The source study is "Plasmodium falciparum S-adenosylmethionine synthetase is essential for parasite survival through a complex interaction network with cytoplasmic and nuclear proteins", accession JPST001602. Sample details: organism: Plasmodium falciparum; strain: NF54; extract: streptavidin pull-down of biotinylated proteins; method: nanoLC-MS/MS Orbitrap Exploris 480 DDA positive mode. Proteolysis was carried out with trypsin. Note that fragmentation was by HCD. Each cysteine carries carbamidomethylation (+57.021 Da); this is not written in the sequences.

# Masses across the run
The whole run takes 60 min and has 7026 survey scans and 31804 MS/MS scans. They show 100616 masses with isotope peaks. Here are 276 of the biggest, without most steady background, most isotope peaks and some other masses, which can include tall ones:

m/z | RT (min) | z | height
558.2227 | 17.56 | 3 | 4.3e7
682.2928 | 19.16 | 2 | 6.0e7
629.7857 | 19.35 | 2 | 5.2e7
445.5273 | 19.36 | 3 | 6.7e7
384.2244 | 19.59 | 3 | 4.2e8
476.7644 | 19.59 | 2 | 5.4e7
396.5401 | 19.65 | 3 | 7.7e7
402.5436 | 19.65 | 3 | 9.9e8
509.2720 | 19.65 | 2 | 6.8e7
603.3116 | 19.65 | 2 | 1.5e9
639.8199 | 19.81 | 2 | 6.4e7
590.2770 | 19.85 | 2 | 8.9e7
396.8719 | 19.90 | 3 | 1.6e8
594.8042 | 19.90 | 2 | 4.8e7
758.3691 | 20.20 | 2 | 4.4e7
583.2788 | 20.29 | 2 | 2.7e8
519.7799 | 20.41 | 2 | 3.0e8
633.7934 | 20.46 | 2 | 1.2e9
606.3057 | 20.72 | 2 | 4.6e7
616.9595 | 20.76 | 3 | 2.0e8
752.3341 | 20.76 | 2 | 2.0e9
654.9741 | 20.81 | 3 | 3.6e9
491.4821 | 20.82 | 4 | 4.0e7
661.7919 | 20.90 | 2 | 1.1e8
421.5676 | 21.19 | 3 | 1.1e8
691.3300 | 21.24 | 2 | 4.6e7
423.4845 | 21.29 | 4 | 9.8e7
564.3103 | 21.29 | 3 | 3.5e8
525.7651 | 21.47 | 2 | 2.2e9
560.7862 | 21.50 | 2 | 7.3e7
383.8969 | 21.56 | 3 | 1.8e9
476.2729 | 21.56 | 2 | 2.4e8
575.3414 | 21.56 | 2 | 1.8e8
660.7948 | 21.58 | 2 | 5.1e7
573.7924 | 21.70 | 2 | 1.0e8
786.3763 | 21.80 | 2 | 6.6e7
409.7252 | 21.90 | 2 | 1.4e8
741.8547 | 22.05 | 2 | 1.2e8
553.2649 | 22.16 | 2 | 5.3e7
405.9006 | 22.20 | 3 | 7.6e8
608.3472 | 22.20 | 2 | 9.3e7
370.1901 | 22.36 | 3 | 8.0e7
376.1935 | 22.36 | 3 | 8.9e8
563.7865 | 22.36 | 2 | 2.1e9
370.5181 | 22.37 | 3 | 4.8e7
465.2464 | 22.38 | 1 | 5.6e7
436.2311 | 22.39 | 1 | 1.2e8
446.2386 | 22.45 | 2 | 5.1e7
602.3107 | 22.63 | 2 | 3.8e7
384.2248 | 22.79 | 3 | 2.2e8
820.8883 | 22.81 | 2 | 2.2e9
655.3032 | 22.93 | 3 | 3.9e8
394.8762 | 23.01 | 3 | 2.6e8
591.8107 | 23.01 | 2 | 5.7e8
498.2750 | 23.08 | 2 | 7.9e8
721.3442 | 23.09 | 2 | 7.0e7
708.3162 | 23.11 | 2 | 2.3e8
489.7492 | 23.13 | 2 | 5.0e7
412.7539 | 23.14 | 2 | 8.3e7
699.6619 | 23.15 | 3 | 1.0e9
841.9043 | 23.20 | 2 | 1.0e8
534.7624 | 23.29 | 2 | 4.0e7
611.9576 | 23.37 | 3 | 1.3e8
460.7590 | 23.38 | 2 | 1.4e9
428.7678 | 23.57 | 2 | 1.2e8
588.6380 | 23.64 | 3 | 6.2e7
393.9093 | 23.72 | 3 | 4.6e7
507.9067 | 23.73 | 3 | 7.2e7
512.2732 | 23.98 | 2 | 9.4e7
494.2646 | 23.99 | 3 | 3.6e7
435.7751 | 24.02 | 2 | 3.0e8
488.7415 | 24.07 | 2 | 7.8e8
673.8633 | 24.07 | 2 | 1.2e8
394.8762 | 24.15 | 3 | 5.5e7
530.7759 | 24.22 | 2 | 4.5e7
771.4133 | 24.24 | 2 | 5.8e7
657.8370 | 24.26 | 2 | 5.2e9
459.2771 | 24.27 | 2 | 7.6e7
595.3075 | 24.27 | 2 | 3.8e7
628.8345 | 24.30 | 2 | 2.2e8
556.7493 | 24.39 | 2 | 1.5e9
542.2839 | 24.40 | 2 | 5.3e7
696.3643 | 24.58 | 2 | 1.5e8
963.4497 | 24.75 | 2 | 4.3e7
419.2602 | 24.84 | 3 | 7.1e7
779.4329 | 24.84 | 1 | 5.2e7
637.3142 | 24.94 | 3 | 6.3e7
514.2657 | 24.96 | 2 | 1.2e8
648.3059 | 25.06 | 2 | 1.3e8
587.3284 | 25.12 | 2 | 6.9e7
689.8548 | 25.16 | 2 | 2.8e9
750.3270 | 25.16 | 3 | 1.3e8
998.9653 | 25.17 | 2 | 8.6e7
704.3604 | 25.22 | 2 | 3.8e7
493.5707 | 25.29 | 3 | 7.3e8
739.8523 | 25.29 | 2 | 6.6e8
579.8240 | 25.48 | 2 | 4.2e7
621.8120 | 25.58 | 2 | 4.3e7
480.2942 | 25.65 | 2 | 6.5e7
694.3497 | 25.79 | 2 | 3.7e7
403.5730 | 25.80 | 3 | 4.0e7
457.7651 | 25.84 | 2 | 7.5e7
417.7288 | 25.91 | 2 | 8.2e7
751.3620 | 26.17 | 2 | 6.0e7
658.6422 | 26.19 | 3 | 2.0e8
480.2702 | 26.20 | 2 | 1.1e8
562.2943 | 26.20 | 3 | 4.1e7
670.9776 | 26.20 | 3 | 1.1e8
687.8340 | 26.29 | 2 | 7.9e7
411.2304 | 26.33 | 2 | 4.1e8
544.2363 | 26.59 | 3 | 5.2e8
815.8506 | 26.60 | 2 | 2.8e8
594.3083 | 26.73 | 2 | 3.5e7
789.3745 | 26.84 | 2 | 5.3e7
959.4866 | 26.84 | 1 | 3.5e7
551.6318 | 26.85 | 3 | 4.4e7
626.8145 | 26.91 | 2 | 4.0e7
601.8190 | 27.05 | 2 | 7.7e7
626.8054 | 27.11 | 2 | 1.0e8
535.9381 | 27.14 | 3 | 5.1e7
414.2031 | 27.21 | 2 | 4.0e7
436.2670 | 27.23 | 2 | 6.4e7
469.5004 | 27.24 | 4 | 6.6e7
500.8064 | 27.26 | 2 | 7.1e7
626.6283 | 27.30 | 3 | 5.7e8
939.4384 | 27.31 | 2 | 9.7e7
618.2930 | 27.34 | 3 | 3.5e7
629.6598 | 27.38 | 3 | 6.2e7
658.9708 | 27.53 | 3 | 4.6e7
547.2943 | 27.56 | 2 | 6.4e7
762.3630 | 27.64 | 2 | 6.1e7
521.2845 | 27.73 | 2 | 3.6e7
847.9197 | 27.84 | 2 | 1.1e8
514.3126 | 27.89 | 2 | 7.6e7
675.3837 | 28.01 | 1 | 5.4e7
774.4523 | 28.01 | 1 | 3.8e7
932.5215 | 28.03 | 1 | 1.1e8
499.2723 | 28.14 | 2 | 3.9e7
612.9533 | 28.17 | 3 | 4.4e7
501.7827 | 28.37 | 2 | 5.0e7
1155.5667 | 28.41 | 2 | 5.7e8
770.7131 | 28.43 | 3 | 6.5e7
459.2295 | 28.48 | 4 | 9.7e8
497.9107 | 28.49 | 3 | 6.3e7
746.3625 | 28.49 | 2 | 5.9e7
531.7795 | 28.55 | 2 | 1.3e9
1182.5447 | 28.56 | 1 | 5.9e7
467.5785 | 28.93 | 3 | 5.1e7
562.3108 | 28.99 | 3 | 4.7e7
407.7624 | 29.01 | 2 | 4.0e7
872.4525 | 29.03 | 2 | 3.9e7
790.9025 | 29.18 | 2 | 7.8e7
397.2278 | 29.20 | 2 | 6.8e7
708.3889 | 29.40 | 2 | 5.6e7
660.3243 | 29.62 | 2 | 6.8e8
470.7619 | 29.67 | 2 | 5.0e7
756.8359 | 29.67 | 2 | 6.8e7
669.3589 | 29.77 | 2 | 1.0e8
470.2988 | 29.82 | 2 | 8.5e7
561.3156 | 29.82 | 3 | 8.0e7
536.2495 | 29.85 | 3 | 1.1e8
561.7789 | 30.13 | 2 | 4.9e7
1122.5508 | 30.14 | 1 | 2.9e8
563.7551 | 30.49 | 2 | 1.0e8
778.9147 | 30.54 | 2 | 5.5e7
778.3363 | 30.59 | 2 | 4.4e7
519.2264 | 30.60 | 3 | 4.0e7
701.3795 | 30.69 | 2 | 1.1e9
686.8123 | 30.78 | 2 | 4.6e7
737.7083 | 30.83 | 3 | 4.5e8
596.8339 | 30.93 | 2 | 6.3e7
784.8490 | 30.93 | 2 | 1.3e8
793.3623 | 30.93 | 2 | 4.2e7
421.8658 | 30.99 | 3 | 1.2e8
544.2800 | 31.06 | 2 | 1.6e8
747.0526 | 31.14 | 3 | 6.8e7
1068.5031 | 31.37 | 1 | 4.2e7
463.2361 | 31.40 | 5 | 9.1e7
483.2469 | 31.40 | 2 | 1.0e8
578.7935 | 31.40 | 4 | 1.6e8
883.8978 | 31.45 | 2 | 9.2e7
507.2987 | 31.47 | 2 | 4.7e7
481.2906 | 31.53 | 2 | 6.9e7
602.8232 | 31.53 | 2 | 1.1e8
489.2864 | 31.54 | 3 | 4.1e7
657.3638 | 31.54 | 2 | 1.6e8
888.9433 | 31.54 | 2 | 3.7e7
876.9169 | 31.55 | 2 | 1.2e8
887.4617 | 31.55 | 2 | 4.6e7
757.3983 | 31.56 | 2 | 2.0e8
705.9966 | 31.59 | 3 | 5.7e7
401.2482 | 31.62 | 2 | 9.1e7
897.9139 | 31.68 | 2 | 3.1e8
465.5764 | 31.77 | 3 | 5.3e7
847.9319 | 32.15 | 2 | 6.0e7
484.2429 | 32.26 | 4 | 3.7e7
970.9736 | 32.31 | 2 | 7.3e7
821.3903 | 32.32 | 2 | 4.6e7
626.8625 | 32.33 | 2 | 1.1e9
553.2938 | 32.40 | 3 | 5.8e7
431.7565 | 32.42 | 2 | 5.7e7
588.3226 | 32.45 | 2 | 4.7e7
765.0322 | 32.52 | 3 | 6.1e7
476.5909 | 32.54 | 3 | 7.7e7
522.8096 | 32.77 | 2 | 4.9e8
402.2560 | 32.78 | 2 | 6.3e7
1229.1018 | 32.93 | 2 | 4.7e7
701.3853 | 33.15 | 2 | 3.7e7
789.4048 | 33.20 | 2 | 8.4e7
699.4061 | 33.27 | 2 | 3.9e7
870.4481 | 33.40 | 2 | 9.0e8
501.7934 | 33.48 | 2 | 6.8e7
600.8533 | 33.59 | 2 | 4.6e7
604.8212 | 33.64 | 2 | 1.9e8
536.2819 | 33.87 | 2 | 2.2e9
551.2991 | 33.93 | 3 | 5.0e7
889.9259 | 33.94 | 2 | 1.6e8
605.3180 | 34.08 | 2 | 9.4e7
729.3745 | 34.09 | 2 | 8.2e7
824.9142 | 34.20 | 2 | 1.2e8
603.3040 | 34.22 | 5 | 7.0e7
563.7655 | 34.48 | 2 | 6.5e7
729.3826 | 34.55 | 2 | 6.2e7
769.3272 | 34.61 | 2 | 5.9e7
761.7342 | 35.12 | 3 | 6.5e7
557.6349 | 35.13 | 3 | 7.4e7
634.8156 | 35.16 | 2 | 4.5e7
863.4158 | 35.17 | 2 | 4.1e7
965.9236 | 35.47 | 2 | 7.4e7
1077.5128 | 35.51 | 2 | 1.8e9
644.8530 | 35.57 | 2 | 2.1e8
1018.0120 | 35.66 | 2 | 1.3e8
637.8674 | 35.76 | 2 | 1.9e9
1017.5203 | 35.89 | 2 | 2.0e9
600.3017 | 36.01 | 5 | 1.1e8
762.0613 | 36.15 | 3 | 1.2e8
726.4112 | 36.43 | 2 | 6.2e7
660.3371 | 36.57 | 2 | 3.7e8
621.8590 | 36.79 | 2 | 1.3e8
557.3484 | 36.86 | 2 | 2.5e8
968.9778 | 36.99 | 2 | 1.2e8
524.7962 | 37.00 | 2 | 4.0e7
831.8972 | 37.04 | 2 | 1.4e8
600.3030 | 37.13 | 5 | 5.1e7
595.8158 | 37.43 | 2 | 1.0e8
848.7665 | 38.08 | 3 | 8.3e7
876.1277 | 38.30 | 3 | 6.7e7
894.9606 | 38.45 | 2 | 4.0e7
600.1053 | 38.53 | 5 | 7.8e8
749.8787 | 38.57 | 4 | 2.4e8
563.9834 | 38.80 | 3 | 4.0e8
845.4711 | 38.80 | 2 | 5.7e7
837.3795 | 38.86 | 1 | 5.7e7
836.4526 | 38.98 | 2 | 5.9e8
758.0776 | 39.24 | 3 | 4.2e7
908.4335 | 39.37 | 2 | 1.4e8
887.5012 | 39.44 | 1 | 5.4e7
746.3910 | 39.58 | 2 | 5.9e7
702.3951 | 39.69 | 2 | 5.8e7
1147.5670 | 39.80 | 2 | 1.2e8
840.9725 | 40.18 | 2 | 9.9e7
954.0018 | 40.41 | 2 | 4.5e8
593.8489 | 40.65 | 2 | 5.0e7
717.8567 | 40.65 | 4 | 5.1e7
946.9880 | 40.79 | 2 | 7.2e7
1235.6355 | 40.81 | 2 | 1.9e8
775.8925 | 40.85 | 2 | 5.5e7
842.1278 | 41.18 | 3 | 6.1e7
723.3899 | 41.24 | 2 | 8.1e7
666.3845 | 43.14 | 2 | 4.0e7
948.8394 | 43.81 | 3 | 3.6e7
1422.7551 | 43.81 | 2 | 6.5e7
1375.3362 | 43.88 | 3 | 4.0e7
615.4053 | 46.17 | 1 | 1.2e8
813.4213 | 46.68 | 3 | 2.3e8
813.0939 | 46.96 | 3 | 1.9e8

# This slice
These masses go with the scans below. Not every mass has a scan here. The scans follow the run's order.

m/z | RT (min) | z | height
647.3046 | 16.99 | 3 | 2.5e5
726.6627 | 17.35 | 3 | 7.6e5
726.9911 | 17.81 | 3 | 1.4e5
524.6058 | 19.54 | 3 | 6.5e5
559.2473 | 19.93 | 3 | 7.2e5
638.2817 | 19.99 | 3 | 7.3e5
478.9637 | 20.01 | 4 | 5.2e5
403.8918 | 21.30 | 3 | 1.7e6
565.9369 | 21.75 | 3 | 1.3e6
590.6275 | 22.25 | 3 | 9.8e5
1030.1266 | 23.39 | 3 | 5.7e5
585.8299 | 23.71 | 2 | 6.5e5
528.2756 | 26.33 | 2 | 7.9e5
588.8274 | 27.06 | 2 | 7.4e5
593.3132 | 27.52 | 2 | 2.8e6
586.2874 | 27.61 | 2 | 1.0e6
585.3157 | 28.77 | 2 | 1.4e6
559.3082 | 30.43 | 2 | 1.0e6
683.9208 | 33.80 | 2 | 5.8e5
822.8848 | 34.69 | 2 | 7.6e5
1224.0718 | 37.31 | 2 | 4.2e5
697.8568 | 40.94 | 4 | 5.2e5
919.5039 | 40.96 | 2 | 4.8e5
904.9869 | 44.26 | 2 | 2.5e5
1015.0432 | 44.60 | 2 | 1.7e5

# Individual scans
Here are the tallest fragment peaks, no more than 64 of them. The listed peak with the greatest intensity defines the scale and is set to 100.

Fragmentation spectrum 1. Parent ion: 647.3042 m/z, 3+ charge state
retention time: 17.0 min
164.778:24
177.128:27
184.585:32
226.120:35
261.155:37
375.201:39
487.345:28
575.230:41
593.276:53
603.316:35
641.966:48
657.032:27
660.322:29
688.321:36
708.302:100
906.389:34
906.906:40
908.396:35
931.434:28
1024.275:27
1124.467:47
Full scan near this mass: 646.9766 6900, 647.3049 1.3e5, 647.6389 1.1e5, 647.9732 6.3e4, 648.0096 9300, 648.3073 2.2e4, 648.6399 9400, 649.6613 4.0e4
What each peak is:
* 708.30 = y6
* 593.28 = y5
* 1124.47 = y10
* 575.23 = b5
* 375.20 = y3
* 261.16 = y2
* 688.32 = b6
* 906.39 = y16(2+)
* 660.32 = a6
* 931.43 = b8
Suggested sequence: KSDEDIKDTTVDSMNNK (firm)

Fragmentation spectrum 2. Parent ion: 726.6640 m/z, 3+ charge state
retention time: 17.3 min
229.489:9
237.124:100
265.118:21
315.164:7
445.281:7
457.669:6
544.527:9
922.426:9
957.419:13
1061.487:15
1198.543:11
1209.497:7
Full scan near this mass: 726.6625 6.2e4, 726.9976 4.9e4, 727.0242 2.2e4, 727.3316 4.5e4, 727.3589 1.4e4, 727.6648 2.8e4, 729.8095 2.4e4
What each peak is:
* 237.12 = a2
* 265.12 = b2
* 1061.49 = y10
* 957.42 = y18(2+)
* 1198.54 = y11
* 445.28 = y4
* 315.16 = y3-NH3
Suggested sequence: TYANDSTNIHGDNNTDLNAK (tentative)

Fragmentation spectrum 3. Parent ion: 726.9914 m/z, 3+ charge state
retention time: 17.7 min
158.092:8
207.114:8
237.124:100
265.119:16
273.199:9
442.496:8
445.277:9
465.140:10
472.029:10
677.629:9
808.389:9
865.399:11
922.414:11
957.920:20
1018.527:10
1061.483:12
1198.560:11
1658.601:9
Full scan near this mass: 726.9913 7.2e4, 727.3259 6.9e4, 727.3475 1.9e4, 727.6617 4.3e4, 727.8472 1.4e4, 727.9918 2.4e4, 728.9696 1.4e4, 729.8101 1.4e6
What each peak is:
* 237.12 = a2
* 957.92 = y18(2+)
* 265.12 = b2
* 1061.48 = y10
* 922.41 = y17(2+)
* 865.40 = y16(2+)
* 1198.56 = y11
* 445.28 = y4
Suggested sequence: TYANDSTN[+0.9840]IHGDNNTDLNAK (tentative); alternatively TYAN[+0.9840]DSTNIHGDNNTDLNAK (speculative)

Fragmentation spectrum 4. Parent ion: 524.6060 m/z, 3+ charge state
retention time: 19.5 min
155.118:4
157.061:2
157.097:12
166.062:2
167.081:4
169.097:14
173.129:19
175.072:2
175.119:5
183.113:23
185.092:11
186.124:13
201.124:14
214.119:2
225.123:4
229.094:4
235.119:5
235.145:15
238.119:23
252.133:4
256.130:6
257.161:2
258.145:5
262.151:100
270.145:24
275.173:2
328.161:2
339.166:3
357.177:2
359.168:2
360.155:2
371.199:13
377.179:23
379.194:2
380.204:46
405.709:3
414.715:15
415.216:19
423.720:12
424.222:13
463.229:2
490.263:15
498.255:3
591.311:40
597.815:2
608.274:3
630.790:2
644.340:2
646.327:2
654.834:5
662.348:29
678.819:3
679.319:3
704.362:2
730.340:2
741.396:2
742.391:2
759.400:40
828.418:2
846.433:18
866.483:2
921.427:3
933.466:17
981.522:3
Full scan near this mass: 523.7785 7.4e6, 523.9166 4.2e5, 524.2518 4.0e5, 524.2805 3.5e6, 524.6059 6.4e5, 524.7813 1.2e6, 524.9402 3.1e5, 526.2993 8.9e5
What each peak is:
* 377.18 = b3
* 235.15 = a2
* 654.83 = y11(2+)
* 258.15 = y2-NH3
* 981.52 = y8
* 646.33 = y11-NH3(2+)
* 257.16 = y2-H2O
* 275.17 = y2
* 360.16 = b3-NH3
* 359.17 = b3-H2O
* 704.36 = y12(2+)
* 866.48 = y7
* 597.82 = y10(2+)
Suggested sequence: YVNNVDHLNNIQK as its M+1 isotope (fair)

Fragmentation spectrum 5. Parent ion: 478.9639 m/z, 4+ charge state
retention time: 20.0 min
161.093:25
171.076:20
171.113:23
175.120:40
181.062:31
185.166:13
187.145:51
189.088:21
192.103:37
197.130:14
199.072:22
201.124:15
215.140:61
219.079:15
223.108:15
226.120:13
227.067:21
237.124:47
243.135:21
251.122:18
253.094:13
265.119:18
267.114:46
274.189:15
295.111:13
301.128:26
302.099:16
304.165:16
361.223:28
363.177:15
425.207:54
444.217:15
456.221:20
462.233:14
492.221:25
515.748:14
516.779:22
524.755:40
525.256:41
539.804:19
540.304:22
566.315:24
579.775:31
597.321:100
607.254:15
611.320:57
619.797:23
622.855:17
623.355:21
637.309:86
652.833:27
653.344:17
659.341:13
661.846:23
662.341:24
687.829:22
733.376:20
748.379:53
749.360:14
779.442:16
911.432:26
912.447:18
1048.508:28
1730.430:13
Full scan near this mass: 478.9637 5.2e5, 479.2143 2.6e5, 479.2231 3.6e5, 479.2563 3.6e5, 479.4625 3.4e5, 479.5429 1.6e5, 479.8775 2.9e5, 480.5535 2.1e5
What each peak is:
* 637.31 = y10(2+)
* 611.32 = y5
* 425.21 = y10(3+)
* 748.38 = y6
* 525.26 = y8(2+)+i
* 524.76 = y8(2+)
* 175.12 = y1
* 579.78 = y9-H2O(2+)
* 361.22 = y3
* 1048.51 = y8
* 911.43 = y7
* 687.83 = y11(2+)
* 227.07 = b2-H2O
* 456.22 = y7(2+)
* 363.18 = internal-PQH
* 515.75 = y8-H2O(2+)
Suggested sequence: EDMYTPQHYHSYVSR (firm)

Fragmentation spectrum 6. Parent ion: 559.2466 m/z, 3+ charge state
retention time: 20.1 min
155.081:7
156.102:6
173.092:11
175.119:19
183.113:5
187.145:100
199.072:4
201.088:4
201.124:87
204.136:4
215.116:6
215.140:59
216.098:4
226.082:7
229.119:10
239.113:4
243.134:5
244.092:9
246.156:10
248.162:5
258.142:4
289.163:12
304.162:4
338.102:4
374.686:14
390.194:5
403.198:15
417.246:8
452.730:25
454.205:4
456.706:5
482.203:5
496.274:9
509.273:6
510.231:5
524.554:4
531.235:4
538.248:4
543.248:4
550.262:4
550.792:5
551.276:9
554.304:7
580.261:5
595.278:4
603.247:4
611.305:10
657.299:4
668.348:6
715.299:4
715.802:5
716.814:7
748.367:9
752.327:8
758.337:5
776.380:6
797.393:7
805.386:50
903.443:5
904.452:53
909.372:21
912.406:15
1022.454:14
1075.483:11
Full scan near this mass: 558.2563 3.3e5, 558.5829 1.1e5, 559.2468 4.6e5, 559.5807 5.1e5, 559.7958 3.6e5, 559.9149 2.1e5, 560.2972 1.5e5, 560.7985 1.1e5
What each peak is:
* 201.12 = a2
* 175.12 = y1
* 1075.48 = y8
* 229.12 = b2
* 417.25 = y3
* 797.39 = y6
* 554.30 = y4
* 668.35 = y5
* 390.19 = y6-H2O(2+)
* 715.80 = y11-NH3(2+)
* 304.16 = y2
* 538.25 = y8(2+)
* 715.30 = y11-H2O(2+)
Suggested sequence: DIENEYDENHLER (firm)

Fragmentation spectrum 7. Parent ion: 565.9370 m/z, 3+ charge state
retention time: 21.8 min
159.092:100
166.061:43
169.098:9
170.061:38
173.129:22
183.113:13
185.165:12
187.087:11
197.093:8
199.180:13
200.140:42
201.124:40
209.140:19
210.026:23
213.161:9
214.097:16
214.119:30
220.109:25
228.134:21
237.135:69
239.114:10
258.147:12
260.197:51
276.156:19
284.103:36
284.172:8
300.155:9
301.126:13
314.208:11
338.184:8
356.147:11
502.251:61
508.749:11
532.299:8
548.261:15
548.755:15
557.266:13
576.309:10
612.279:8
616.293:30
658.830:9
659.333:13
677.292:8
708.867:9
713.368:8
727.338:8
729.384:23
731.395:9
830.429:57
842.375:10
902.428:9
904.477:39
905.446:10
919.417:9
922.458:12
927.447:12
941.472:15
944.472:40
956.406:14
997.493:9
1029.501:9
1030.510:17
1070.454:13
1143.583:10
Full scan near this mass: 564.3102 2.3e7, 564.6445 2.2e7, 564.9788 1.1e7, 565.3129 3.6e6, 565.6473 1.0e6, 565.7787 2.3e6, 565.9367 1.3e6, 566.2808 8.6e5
What each peak is:
* 214.12 = b2
* 956.41 = y8
* 1070.45 = y9
* 842.38 = y7
* 284.17 = y2
* 197.09 = b2-NH3
* 338.18 = y3-NH3
* 727.34 = y6
Suggested sequence: VNLADLNNDEDQAHK (good)

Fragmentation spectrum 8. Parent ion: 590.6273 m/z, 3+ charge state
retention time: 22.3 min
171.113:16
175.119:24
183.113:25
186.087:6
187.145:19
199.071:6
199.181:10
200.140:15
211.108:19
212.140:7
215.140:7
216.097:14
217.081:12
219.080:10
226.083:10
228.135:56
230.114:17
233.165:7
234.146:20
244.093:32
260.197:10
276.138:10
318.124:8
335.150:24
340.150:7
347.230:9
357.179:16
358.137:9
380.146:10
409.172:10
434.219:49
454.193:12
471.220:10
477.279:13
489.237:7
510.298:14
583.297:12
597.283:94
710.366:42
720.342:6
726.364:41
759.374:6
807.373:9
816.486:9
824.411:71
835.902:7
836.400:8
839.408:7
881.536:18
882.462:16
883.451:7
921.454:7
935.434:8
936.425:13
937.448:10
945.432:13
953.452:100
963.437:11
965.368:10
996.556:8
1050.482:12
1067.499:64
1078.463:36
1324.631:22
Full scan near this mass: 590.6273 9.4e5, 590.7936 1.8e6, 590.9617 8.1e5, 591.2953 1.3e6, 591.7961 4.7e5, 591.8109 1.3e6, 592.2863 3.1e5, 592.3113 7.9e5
What each peak is:
* 726.36 = y6
* 1324.63 = y12
* 234.15 = y2
* 171.11 = b2
* 882.46 = y8
* 510.30 = y4
* 945.43 = b9
* 347.23 = y3
* 836.40 = y15(2+)+i
* 835.90 = y15(2+)
* 759.37 = b7
Suggested sequence: VAM[+15.9949]KPSEEGVSEYLSK (good)
Apparently also in the isolation window: INENLYVCR (2+, m/z 590.79): y1 175.12, b2 228.14, y2 335.15, b3 357.18, y3 434.22, b4 471.22, y4 597.28, y5 710.37, y6 824.41, y7 953.45, y8 1067.50

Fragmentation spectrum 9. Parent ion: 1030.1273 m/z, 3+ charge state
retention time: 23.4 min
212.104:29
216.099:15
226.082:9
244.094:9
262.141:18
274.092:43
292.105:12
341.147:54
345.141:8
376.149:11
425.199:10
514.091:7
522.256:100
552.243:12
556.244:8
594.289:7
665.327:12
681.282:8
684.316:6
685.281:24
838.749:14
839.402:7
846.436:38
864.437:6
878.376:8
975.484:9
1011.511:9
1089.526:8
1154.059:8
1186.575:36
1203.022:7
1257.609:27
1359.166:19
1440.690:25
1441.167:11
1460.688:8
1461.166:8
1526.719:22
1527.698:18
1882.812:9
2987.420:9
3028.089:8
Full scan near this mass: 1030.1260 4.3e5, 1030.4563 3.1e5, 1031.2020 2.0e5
What each peak is:
* 522.26 = y4
* 341.15 = internal-NEP
* 846.44 = y7
* 1186.58 = y10
* 212.10 = internal-PN
* 685.28 = b6
* 1526.72 = y13
* 262.14 = y2
* 216.10 = b2
* 552.24 = internal-PNEPN
* 665.33 = internal-PNEPNI
* 376.15 = internal-PYD
* 425.20 = y3
* 975.48 = y8
* 244.09 = internal-NE
* 226.08 = internal-NE-H2O
* 345.14 = b3
* 878.38 = b8-H2O
* 681.28 = internal-PNEPNE
* 1089.53 = y9
* 556.24 = b5
Suggested sequence: TNEPNEPNGPNGPNEPNEPNEPNIPYDK as its M+1 isotope (fair); alternatively TNEPNEPNGPN[+0.9840]GPNEPNEPNEPNIPYDK (speculative)

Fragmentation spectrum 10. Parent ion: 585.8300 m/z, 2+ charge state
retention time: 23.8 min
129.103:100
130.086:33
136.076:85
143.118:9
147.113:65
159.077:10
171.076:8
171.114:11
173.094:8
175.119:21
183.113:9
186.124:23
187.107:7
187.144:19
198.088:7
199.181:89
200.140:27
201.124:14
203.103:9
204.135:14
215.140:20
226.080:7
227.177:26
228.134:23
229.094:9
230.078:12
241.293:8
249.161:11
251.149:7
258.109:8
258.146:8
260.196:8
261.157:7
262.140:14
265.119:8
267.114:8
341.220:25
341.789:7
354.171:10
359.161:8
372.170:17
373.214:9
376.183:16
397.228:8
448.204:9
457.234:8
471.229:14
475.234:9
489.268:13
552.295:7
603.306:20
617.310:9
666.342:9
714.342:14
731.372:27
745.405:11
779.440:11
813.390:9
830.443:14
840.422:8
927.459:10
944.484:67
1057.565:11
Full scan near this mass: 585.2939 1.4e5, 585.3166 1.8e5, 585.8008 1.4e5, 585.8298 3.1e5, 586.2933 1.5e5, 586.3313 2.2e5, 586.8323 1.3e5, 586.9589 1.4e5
What each peak is:
* 129.10 = y1-H2O
* 199.18 = a2
* 944.48 = y8
* 147.11 = y1
* 130.09 = y1-NH3
* 731.37 = y6
* 200.14 = internal-LN-CO
* 227.18 = b2
* 341.22 = b3
* 228.13 = internal-LN
* 603.31 = y5
* 376.18 = y3
* 830.44 = y7
* 262.14 = y2
* 714.34 = y6-NH3
* 489.27 = y4
* 230.08 = internal-ND
* 1057.57 = y9
* 927.46 = y8-NH3
* 359.16 = y3-NH3
Suggested sequence: LLNVQNINDK (firm)

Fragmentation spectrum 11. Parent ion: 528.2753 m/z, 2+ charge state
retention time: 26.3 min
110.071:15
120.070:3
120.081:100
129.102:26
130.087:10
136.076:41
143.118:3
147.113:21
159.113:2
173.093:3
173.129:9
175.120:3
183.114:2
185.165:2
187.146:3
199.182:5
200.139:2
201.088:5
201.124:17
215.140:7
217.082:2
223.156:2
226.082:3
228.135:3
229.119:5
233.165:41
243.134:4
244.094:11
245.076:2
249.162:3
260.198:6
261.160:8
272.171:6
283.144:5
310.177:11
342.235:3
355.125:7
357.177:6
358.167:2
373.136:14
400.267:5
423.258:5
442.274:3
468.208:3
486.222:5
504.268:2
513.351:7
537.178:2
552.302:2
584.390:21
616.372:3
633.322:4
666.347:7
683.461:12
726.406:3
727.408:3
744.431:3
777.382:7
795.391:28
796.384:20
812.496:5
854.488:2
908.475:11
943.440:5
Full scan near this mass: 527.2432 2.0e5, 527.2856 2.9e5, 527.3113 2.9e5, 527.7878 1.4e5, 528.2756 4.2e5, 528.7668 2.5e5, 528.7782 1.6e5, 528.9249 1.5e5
What each peak is:
* 120.08 = imm(F)
* 233.17 = a2
* 136.08 = imm(Y)
* 795.39 = y6
* 129.10 = y1-H2O
* 147.11 = y1
* 373.14 = internal-ENE
* 244.09 = internal-EN
* 908.48 = y7
* 310.18 = y2
* 130.09 = y1-NH3
* 261.16 = b2
* 355.13 = internal-ENE-H2O
* 666.35 = y5
* 777.38 = y6-H2O
* 215.14 = internal-LE-CO
* 357.18 = internal-LEN
* 486.22 = internal-LENE
* 423.26 = y3
* 243.13 = internal-LE
* 226.08 = internal-EN-H2O
* 552.30 = y4
Suggested sequence: FLENELYK (firm)

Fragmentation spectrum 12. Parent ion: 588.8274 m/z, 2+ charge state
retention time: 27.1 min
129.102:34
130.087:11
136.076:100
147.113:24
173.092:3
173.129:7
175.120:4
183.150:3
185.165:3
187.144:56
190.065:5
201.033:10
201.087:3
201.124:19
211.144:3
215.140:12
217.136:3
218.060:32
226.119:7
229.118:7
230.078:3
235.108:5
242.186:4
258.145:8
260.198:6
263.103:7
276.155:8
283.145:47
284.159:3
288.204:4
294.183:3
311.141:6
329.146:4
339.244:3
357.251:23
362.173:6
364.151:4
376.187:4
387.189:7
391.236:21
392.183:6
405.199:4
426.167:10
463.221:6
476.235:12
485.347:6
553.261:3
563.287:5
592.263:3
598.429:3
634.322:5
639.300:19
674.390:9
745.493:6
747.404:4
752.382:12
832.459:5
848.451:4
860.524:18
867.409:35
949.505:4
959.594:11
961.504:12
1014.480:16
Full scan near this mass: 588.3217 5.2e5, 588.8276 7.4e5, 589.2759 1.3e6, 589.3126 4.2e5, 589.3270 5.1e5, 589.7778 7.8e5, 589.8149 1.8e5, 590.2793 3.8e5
What each peak is:
* 129.10 = y1-H2O
* 218.06 = b2
* 147.11 = y1
* 357.25 = y3
* 860.52 = y7
* 130.09 = y1-NH3
* 959.59 = y8
* 485.35 = y4
* 745.49 = y6
* 260.20 = y2
* 190.07 = a2
* 242.19 = y2-H2O
* 598.43 = y5
Suggested sequence: GCVDFIKPLK (firm)
Apparently also in the isolation window: YFDIYAEEK (2+, m/z 589.28): y2 276.16, b2 311.14, y3 405.20, b3 426.17, y4 476.24, y5 639.30, y6 752.38, y7 867.41, y8 1014.48

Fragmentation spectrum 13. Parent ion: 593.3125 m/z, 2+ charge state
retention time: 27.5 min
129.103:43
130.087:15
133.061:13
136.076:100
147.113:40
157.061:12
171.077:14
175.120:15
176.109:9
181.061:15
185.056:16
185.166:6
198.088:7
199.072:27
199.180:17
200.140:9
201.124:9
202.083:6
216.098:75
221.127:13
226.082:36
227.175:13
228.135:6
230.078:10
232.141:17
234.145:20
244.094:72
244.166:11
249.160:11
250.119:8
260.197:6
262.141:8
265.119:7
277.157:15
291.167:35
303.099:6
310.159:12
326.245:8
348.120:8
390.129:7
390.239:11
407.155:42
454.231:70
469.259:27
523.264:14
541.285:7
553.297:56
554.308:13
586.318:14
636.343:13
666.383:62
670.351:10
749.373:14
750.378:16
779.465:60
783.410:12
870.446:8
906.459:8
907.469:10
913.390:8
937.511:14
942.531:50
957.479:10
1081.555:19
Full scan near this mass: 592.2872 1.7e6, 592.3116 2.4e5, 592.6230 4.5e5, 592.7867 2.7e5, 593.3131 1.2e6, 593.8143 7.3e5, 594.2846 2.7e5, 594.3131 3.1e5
What each peak is:
* 136.08 = imm(Y)
* 216.10 = a2
* 244.09 = b2
* 454.23 = y4
* 666.38 = y6
* 779.47 = y7
* 553.30 = y5
* 942.53 = y8
* 129.10 = y1-H2O
* 407.16 = b3
* 147.11 = y1
* 226.08 = b2-H2O
* 291.17 = y3
* 234.15 = y2
* 199.18 = internal-LI-CO
* 277.16 = internal-YL
* 130.09 = y1-NH3
* 227.18 = internal-LI
* 390.24 = y7(2+)
* 249.16 = internal-YL-CO
* 326.25 = internal-LIV
* 390.13 = b3-NH3
Suggested sequence: NEYLIVYGSK (firm)
Apparently also in the isolation window: DNSSFIFSNR (2+, m/z 593.78): y1 175.12, b2 230.08, y4 523.26, y5 636.34, y7 870.45, y8 957.48

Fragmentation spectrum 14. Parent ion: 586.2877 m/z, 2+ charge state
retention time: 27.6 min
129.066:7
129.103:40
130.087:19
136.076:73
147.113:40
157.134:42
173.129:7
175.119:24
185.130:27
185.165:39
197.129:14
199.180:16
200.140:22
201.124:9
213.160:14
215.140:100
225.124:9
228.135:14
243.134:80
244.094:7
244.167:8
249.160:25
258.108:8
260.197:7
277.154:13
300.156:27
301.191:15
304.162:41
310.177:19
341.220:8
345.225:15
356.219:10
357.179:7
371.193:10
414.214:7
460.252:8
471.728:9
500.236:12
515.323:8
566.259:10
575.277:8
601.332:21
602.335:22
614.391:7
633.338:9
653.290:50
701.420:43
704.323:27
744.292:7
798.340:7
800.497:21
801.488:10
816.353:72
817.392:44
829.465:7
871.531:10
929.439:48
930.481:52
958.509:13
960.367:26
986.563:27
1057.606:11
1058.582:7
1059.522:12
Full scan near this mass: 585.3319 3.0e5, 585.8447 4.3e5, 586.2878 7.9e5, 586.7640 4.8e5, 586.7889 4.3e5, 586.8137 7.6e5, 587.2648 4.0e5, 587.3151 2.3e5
What each peak is:
* 215.14 = a2
* 243.13 = b2
* 136.08 = imm(Y)
* 816.35 = y6
* 653.29 = y5
* 929.44 = y7
* 304.16 = y2
* 175.12 = y1
* 566.26 = y4
* 356.22 = b3
* 225.12 = b2-H2O
* 798.34 = y6-H2O
Suggested sequence: EIIYSFDER (firm)
Apparently also in the isolation window: LADAVSVTLGPK (2+, m/z 585.84): y1 147.11, b2 185.13, y2 244.17, b3 300.16, b4 371.19, y5 515.32, y6 614.39, y7 701.42, y9 871.53

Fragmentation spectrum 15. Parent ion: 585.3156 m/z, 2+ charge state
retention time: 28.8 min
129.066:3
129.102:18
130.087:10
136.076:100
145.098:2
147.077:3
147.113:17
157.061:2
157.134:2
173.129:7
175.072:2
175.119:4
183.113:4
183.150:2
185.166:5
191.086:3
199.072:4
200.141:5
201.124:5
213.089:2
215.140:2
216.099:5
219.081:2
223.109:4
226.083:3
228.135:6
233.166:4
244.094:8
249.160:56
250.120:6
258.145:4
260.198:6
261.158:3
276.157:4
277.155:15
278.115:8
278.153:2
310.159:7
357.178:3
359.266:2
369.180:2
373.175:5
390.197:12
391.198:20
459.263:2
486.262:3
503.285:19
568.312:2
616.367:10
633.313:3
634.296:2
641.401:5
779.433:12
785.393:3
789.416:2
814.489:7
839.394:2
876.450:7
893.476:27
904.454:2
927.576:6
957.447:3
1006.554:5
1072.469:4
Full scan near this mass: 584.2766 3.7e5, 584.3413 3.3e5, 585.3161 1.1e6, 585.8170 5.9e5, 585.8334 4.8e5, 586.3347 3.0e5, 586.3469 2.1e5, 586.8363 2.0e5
What each peak is:
* 136.08 = imm(Y)
* 249.16 = a2
* 893.48 = y7
* 391.20 = b3
* 503.29 = y4
* 129.10 = y1-H2O
* 147.11 = y1
* 277.16 = b2
* 779.43 = y6
* 390.20 = y3
* 130.09 = y1-NH3
* 616.37 = y5
* 278.12 = internal-NY
* 244.09 = internal-NE
* 250.12 = internal-NY-CO
* 228.14 = internal-LN
* 1006.55 = y8
* 216.10 = internal-NE-CO
* 373.18 = y3-NH3
* 200.14 = internal-LN-CO
* 258.15 = y2-H2O
* 276.16 = y2
* 226.08 = internal-NE-H2O
* 357.18 = internal-LNE
* 486.26 = y4-NH3
Suggested sequence: YLNYILNEK (firm)

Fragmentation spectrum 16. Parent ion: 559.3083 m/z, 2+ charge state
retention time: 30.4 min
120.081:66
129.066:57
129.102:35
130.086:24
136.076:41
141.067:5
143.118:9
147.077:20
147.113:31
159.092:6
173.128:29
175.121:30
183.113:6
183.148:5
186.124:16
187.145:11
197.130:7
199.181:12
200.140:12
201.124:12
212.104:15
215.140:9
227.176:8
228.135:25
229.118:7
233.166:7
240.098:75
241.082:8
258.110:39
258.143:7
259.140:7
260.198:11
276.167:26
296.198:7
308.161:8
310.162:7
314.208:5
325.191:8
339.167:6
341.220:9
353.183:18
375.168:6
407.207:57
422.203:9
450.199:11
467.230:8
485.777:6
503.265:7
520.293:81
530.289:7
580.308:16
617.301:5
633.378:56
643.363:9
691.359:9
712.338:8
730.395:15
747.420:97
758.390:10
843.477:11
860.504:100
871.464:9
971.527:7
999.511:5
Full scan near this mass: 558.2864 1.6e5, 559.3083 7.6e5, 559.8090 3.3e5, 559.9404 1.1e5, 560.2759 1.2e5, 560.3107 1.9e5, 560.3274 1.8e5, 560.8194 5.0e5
What each peak is:
* 860.50 = y7
* 747.42 = y6
* 520.29 = y4
* 240.10 = b2-H2O
* 407.21 = y3
* 633.38 = y5
* 258.11 = b2
* 175.12 = y1
* 276.17 = y2
* 228.14 = internal-LN
* 353.18 = b3-H2O
* 580.31 = b5-H2O
* 730.40 = y6-NH3
* 199.18 = internal-LL-CO
* 200.14 = internal-LN-CO
* 843.48 = y7-NH3
* 341.22 = internal-LNL
* 227.18 = internal-LL
* 241.08 = b2-NH3
* 467.23 = b4-H2O
* 971.53 = y8-NH3
* 259.14 = y2-NH3
* 503.27 = y4-NH3
* 485.78 = y8-H2O(2+)
Suggested sequence: EQLNLLMTR (firm)

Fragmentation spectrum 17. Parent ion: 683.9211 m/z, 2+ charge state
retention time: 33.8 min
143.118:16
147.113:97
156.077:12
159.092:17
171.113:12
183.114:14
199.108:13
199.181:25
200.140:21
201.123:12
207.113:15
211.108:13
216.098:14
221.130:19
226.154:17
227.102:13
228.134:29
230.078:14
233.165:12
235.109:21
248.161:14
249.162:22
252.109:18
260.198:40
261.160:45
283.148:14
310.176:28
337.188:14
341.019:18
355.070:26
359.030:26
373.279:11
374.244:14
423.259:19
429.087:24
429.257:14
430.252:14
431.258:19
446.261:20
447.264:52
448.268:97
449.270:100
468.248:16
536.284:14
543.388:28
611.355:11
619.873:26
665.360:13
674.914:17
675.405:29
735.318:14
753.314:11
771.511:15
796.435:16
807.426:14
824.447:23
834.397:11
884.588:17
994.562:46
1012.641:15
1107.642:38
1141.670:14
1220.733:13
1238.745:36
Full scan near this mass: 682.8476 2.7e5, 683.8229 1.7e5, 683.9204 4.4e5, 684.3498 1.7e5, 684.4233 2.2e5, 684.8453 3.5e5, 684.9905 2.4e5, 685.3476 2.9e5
What each peak is:
* 147.11 = y1
* 994.56 = b9
* 260.20 = y2
* 1107.64 = b10
* 1238.75 = y11
* 675.41 = precursor-NH3(2+)
* 543.39 = y5
* 619.87 = y11(2+)
* 824.45 = b7
* 884.59 = y8
* 674.91 = precursor-H2O(2+)
* 226.15 = b2
* 468.25 = internal-PEQL
* 1012.64 = y9
* 771.51 = y7
* 807.43 = b7-NH3
* 1141.67 = y10
* 337.19 = b3-H2O
* 1220.73 = b11
* 611.36 = y11-NH3(2+)
* 373.28 = y3
Suggested sequence: KPEQLIDLGLIK (firm)

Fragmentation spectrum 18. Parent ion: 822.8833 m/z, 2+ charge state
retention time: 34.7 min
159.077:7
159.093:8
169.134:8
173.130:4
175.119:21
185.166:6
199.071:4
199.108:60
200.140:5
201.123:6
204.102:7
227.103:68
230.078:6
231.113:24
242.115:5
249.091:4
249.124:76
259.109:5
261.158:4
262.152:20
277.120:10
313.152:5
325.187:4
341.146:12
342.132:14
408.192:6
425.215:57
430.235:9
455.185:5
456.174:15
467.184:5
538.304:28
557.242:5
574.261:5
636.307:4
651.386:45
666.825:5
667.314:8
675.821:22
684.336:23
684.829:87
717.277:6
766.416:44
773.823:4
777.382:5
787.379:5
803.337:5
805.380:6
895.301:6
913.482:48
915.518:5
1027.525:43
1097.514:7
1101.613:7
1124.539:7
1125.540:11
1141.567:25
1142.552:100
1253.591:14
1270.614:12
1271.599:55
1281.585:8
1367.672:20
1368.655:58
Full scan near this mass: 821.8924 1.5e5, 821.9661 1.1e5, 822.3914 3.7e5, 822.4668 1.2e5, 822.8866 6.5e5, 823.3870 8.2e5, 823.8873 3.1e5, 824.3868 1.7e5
What each peak is: -
Suggested sequence: unidentified
Part of the spectrum fits: EFPENNFDLIYSR (2+, m/z 822.39): y1 175.12, y2 262.15, b2 277.12, y3 425.22, y5 651.39, y7 913.48, y8 1027.53, y9 1141.57, y10 1270.61

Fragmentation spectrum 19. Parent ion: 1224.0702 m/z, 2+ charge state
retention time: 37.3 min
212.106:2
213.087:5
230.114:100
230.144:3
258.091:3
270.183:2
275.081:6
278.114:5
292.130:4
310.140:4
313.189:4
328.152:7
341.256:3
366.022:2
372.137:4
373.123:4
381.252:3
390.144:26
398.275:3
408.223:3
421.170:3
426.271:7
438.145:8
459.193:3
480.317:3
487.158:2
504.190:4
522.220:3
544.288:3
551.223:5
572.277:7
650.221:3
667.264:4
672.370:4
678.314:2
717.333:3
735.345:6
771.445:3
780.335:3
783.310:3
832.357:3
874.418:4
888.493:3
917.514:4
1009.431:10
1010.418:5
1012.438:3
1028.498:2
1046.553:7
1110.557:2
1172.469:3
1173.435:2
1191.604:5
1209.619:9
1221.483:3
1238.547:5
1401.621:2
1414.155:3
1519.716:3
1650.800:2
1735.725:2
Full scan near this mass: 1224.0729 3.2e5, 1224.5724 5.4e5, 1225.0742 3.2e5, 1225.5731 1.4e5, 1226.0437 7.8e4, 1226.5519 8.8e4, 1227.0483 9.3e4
What each peak is:
* 230.11 = y2
* 390.14 = y3
* 1209.62 = b11
* 438.15 = internal-YNC
* 426.27 = b5
* 1046.55 = b10
* 328.15 = internal-PET
* 572.28 = internal-PETML
* 275.08 = internal-NC
* 735.35 = internal-PETMLY
* 278.11 = internal-YN
* 213.09 = y2-NH3
* 1191.60 = b11-H2O
* 310.14 = internal-PET-H2O
* 372.14 = y3-H2O
* 373.12 = y3-NH3
* 313.19 = internal-GVGV
* 504.19 = y4
* 292.13 = internal-YQ
* 917.51 = b9
* 1012.44 = y8
* 421.17 = internal-YQE
* 459.19 = internal-PETM
* 398.28 = a5
* 522.22 = internal-TYQE
* 1221.48 = y10-NH3
* 1519.72 = b14-NH3
* 771.45 = b8-H2O
* 258.09 = internal-CP
* 780.34 = y6
* 650.22 = y5-NH3
* 1650.80 = b15-NH3
* 212.11 = y2-H2O
* 487.16 = y4-NH3
* 270.18 = b3
Suggested sequence: VLGVGVTYQEYPETMLYNCPN (firm)

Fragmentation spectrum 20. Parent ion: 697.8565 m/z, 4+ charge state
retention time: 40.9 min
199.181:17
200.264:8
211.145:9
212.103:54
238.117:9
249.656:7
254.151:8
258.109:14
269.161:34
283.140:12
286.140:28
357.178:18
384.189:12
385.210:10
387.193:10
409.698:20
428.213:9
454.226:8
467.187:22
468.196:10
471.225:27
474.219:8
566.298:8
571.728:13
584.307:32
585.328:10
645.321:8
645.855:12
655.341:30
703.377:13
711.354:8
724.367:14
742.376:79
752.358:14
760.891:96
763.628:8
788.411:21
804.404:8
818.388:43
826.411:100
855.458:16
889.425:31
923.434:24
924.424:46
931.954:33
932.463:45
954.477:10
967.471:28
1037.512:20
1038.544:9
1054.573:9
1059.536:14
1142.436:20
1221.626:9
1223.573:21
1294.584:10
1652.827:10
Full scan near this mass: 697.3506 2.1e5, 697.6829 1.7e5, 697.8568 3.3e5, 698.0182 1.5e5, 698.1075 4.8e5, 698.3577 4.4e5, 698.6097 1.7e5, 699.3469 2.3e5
What each peak is:
* 826.41 = b16(2+)
* 760.89 = b15(2+)
* 742.38 = y7
* 212.10 = internal-PN
* 932.46 = b18(2+)+i
* 269.16 = y2
* 931.95 = b18(2+)
* 584.31 = y5
* 655.34 = y6
* 967.47 = b19(2+)
* 286.14 = internal-VAD
* 471.23 = y4
* 467.19 = internal-HVDD
* 357.18 = internal-VADA
* 855.46 = y8
* 258.11 = internal-ADA
* 724.37 = y7-H2O
* 703.38 = b14(2+)
* 384.19 = y3
* 283.14 = internal-PNA
* 211.15 = b2-NH3
* 645.32 = b19(3+)
* 566.30 = y5-H2O
Suggested sequence: KVADALTNAVAHVDDMPNALSALSDLH (firm)

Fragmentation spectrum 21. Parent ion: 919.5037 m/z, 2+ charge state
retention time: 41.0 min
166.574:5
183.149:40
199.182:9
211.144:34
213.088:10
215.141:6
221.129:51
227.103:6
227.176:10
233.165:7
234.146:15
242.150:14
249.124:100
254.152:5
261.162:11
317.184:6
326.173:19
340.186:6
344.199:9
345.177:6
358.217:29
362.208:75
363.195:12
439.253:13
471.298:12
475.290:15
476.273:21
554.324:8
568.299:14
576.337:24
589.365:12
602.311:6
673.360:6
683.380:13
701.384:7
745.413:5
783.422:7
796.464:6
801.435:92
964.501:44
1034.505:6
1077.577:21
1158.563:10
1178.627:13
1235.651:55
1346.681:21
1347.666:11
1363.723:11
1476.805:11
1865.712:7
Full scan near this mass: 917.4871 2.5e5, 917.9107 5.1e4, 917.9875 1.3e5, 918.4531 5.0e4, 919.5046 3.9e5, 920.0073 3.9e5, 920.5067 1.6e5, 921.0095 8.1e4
What each peak is:
* 249.12 = b2
* 801.44 = y7
* 362.21 = b3
* 1235.65 = y11
* 221.13 = a2
* 964.50 = y8
* 476.27 = y4
* 1077.58 = y9
* 1346.68 = y12-NH3
* 326.17 = internal-PDI
* 475.29 = b4
* 234.15 = y2
* 568.30 = internal-PDIIE
* 242.15 = internal-LQ
* 1178.63 = y10
* 439.25 = internal-PDII
* 589.37 = y5
* 1476.81 = y13
* 261.16 = internal-FL
* 1363.72 = y12
* 227.18 = internal-LL
* 213.09 = internal-PD
* 199.18 = internal-LL-CO
* 344.20 = b3-H2O
* 233.17 = internal-FL-CO
* 783.42 = y7-H2O
* 345.18 = y3-H2O
* 673.36 = y12-H2O(2+)
* 215.14 = internal-TL
Suggested sequence: TFLLQGTLYPDIIESK (firm)

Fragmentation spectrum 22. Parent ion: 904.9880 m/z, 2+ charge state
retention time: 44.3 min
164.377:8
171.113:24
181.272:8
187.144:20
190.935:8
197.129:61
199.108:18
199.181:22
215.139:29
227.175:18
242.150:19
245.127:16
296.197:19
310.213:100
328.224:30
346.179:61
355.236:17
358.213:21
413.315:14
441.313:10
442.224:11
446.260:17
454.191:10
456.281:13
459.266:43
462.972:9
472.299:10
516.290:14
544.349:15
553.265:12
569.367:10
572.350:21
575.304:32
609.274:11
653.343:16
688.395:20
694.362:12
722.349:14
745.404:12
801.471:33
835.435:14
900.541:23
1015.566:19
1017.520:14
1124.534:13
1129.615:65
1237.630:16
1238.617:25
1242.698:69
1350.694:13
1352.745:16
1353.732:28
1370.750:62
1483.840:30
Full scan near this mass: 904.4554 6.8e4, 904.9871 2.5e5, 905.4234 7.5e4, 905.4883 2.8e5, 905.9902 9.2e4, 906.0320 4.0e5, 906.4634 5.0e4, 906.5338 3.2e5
What each peak is:
* 346.18 = b3
* 459.27 = b4
* 171.11 = a2
* 572.35 = b5
* 199.11 = b2
* 1237.63 = y11
* 653.34 = y6
* 544.35 = a5
* 516.29 = y5
* 1124.53 = y10
* 1350.69 = y12
* 745.40 = b13(2+)
Suggested sequence: TPFLILEDNIHPVVAM (firm)

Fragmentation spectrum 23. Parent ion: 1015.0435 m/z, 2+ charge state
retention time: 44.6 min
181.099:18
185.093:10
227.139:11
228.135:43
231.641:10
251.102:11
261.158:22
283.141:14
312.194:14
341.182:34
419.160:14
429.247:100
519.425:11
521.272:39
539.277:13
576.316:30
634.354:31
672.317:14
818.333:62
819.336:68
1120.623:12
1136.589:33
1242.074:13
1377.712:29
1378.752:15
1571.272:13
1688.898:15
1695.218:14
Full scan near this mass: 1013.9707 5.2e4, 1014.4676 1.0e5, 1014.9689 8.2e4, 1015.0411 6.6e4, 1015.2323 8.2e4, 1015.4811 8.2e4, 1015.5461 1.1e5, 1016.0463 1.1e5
What each peak is:
* 429.25 = y4
* 228.14 = internal-LN
* 521.27 = b5-H2O
* 341.18 = b3
* 1136.59 = y10
* 634.35 = b6-H2O
* 576.32 = y5
* 1377.71 = y12
* 261.16 = y2
* 1688.90 = y15
* 283.14 = internal-PAN
* 312.19 = internal-PTL
* 539.28 = b5
* 227.14 = b2
Suggested sequence: [+42.0106]-ALNPTLIQGNEFLFPANK (good)

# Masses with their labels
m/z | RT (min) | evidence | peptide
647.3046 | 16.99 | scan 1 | KSDEDIKDTTVDSMNNK
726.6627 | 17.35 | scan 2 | TYANDSTNIHGDNNTDLNAK (uncertain)
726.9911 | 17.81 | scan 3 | TYANDSTN[+0.9840]IHGDNNTDLNAK (site uncertain)
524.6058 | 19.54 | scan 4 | YVNNVDHLNNIQK as its M+1 isotope (uncertain)
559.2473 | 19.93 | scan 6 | DIENEYDENHLER
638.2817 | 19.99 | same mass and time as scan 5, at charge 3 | EDMYTPQHYHSYVSR
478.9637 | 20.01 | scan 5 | EDMYTPQHYHSYVSR
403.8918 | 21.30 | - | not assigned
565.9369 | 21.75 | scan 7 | VNLADLNNDEDQAHK
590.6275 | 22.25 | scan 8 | VAM[+15.9949]KPSEEGVSEYLSK
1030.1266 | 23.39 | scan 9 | TNEPNEPNGPNGPNEPNEPNEPNIPYDK as its M+1 isotope (uncertain)
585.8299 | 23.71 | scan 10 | LLNVQNINDK
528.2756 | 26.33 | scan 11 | FLENELYK
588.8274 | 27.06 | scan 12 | GCVDFIKPLK
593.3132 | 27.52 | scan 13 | NEYLIVYGSK
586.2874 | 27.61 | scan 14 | EIIYSFDER
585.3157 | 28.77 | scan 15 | YLNYILNEK
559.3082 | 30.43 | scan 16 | EQLNLLMTR
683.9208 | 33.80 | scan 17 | KPEQLIDLGLIK
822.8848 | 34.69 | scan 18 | not assigned
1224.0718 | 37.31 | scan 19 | VLGVGVTYQEYPETMLYNCPN
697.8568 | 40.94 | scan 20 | KVADALTNAVAHVDDMPNALSALSDLH
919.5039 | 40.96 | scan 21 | TFLLQGTLYPDIIESK
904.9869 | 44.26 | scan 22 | TPFLILEDNIHPVVAM
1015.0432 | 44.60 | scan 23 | [+42.0106]-ALNPTLIQGNEFLFPANK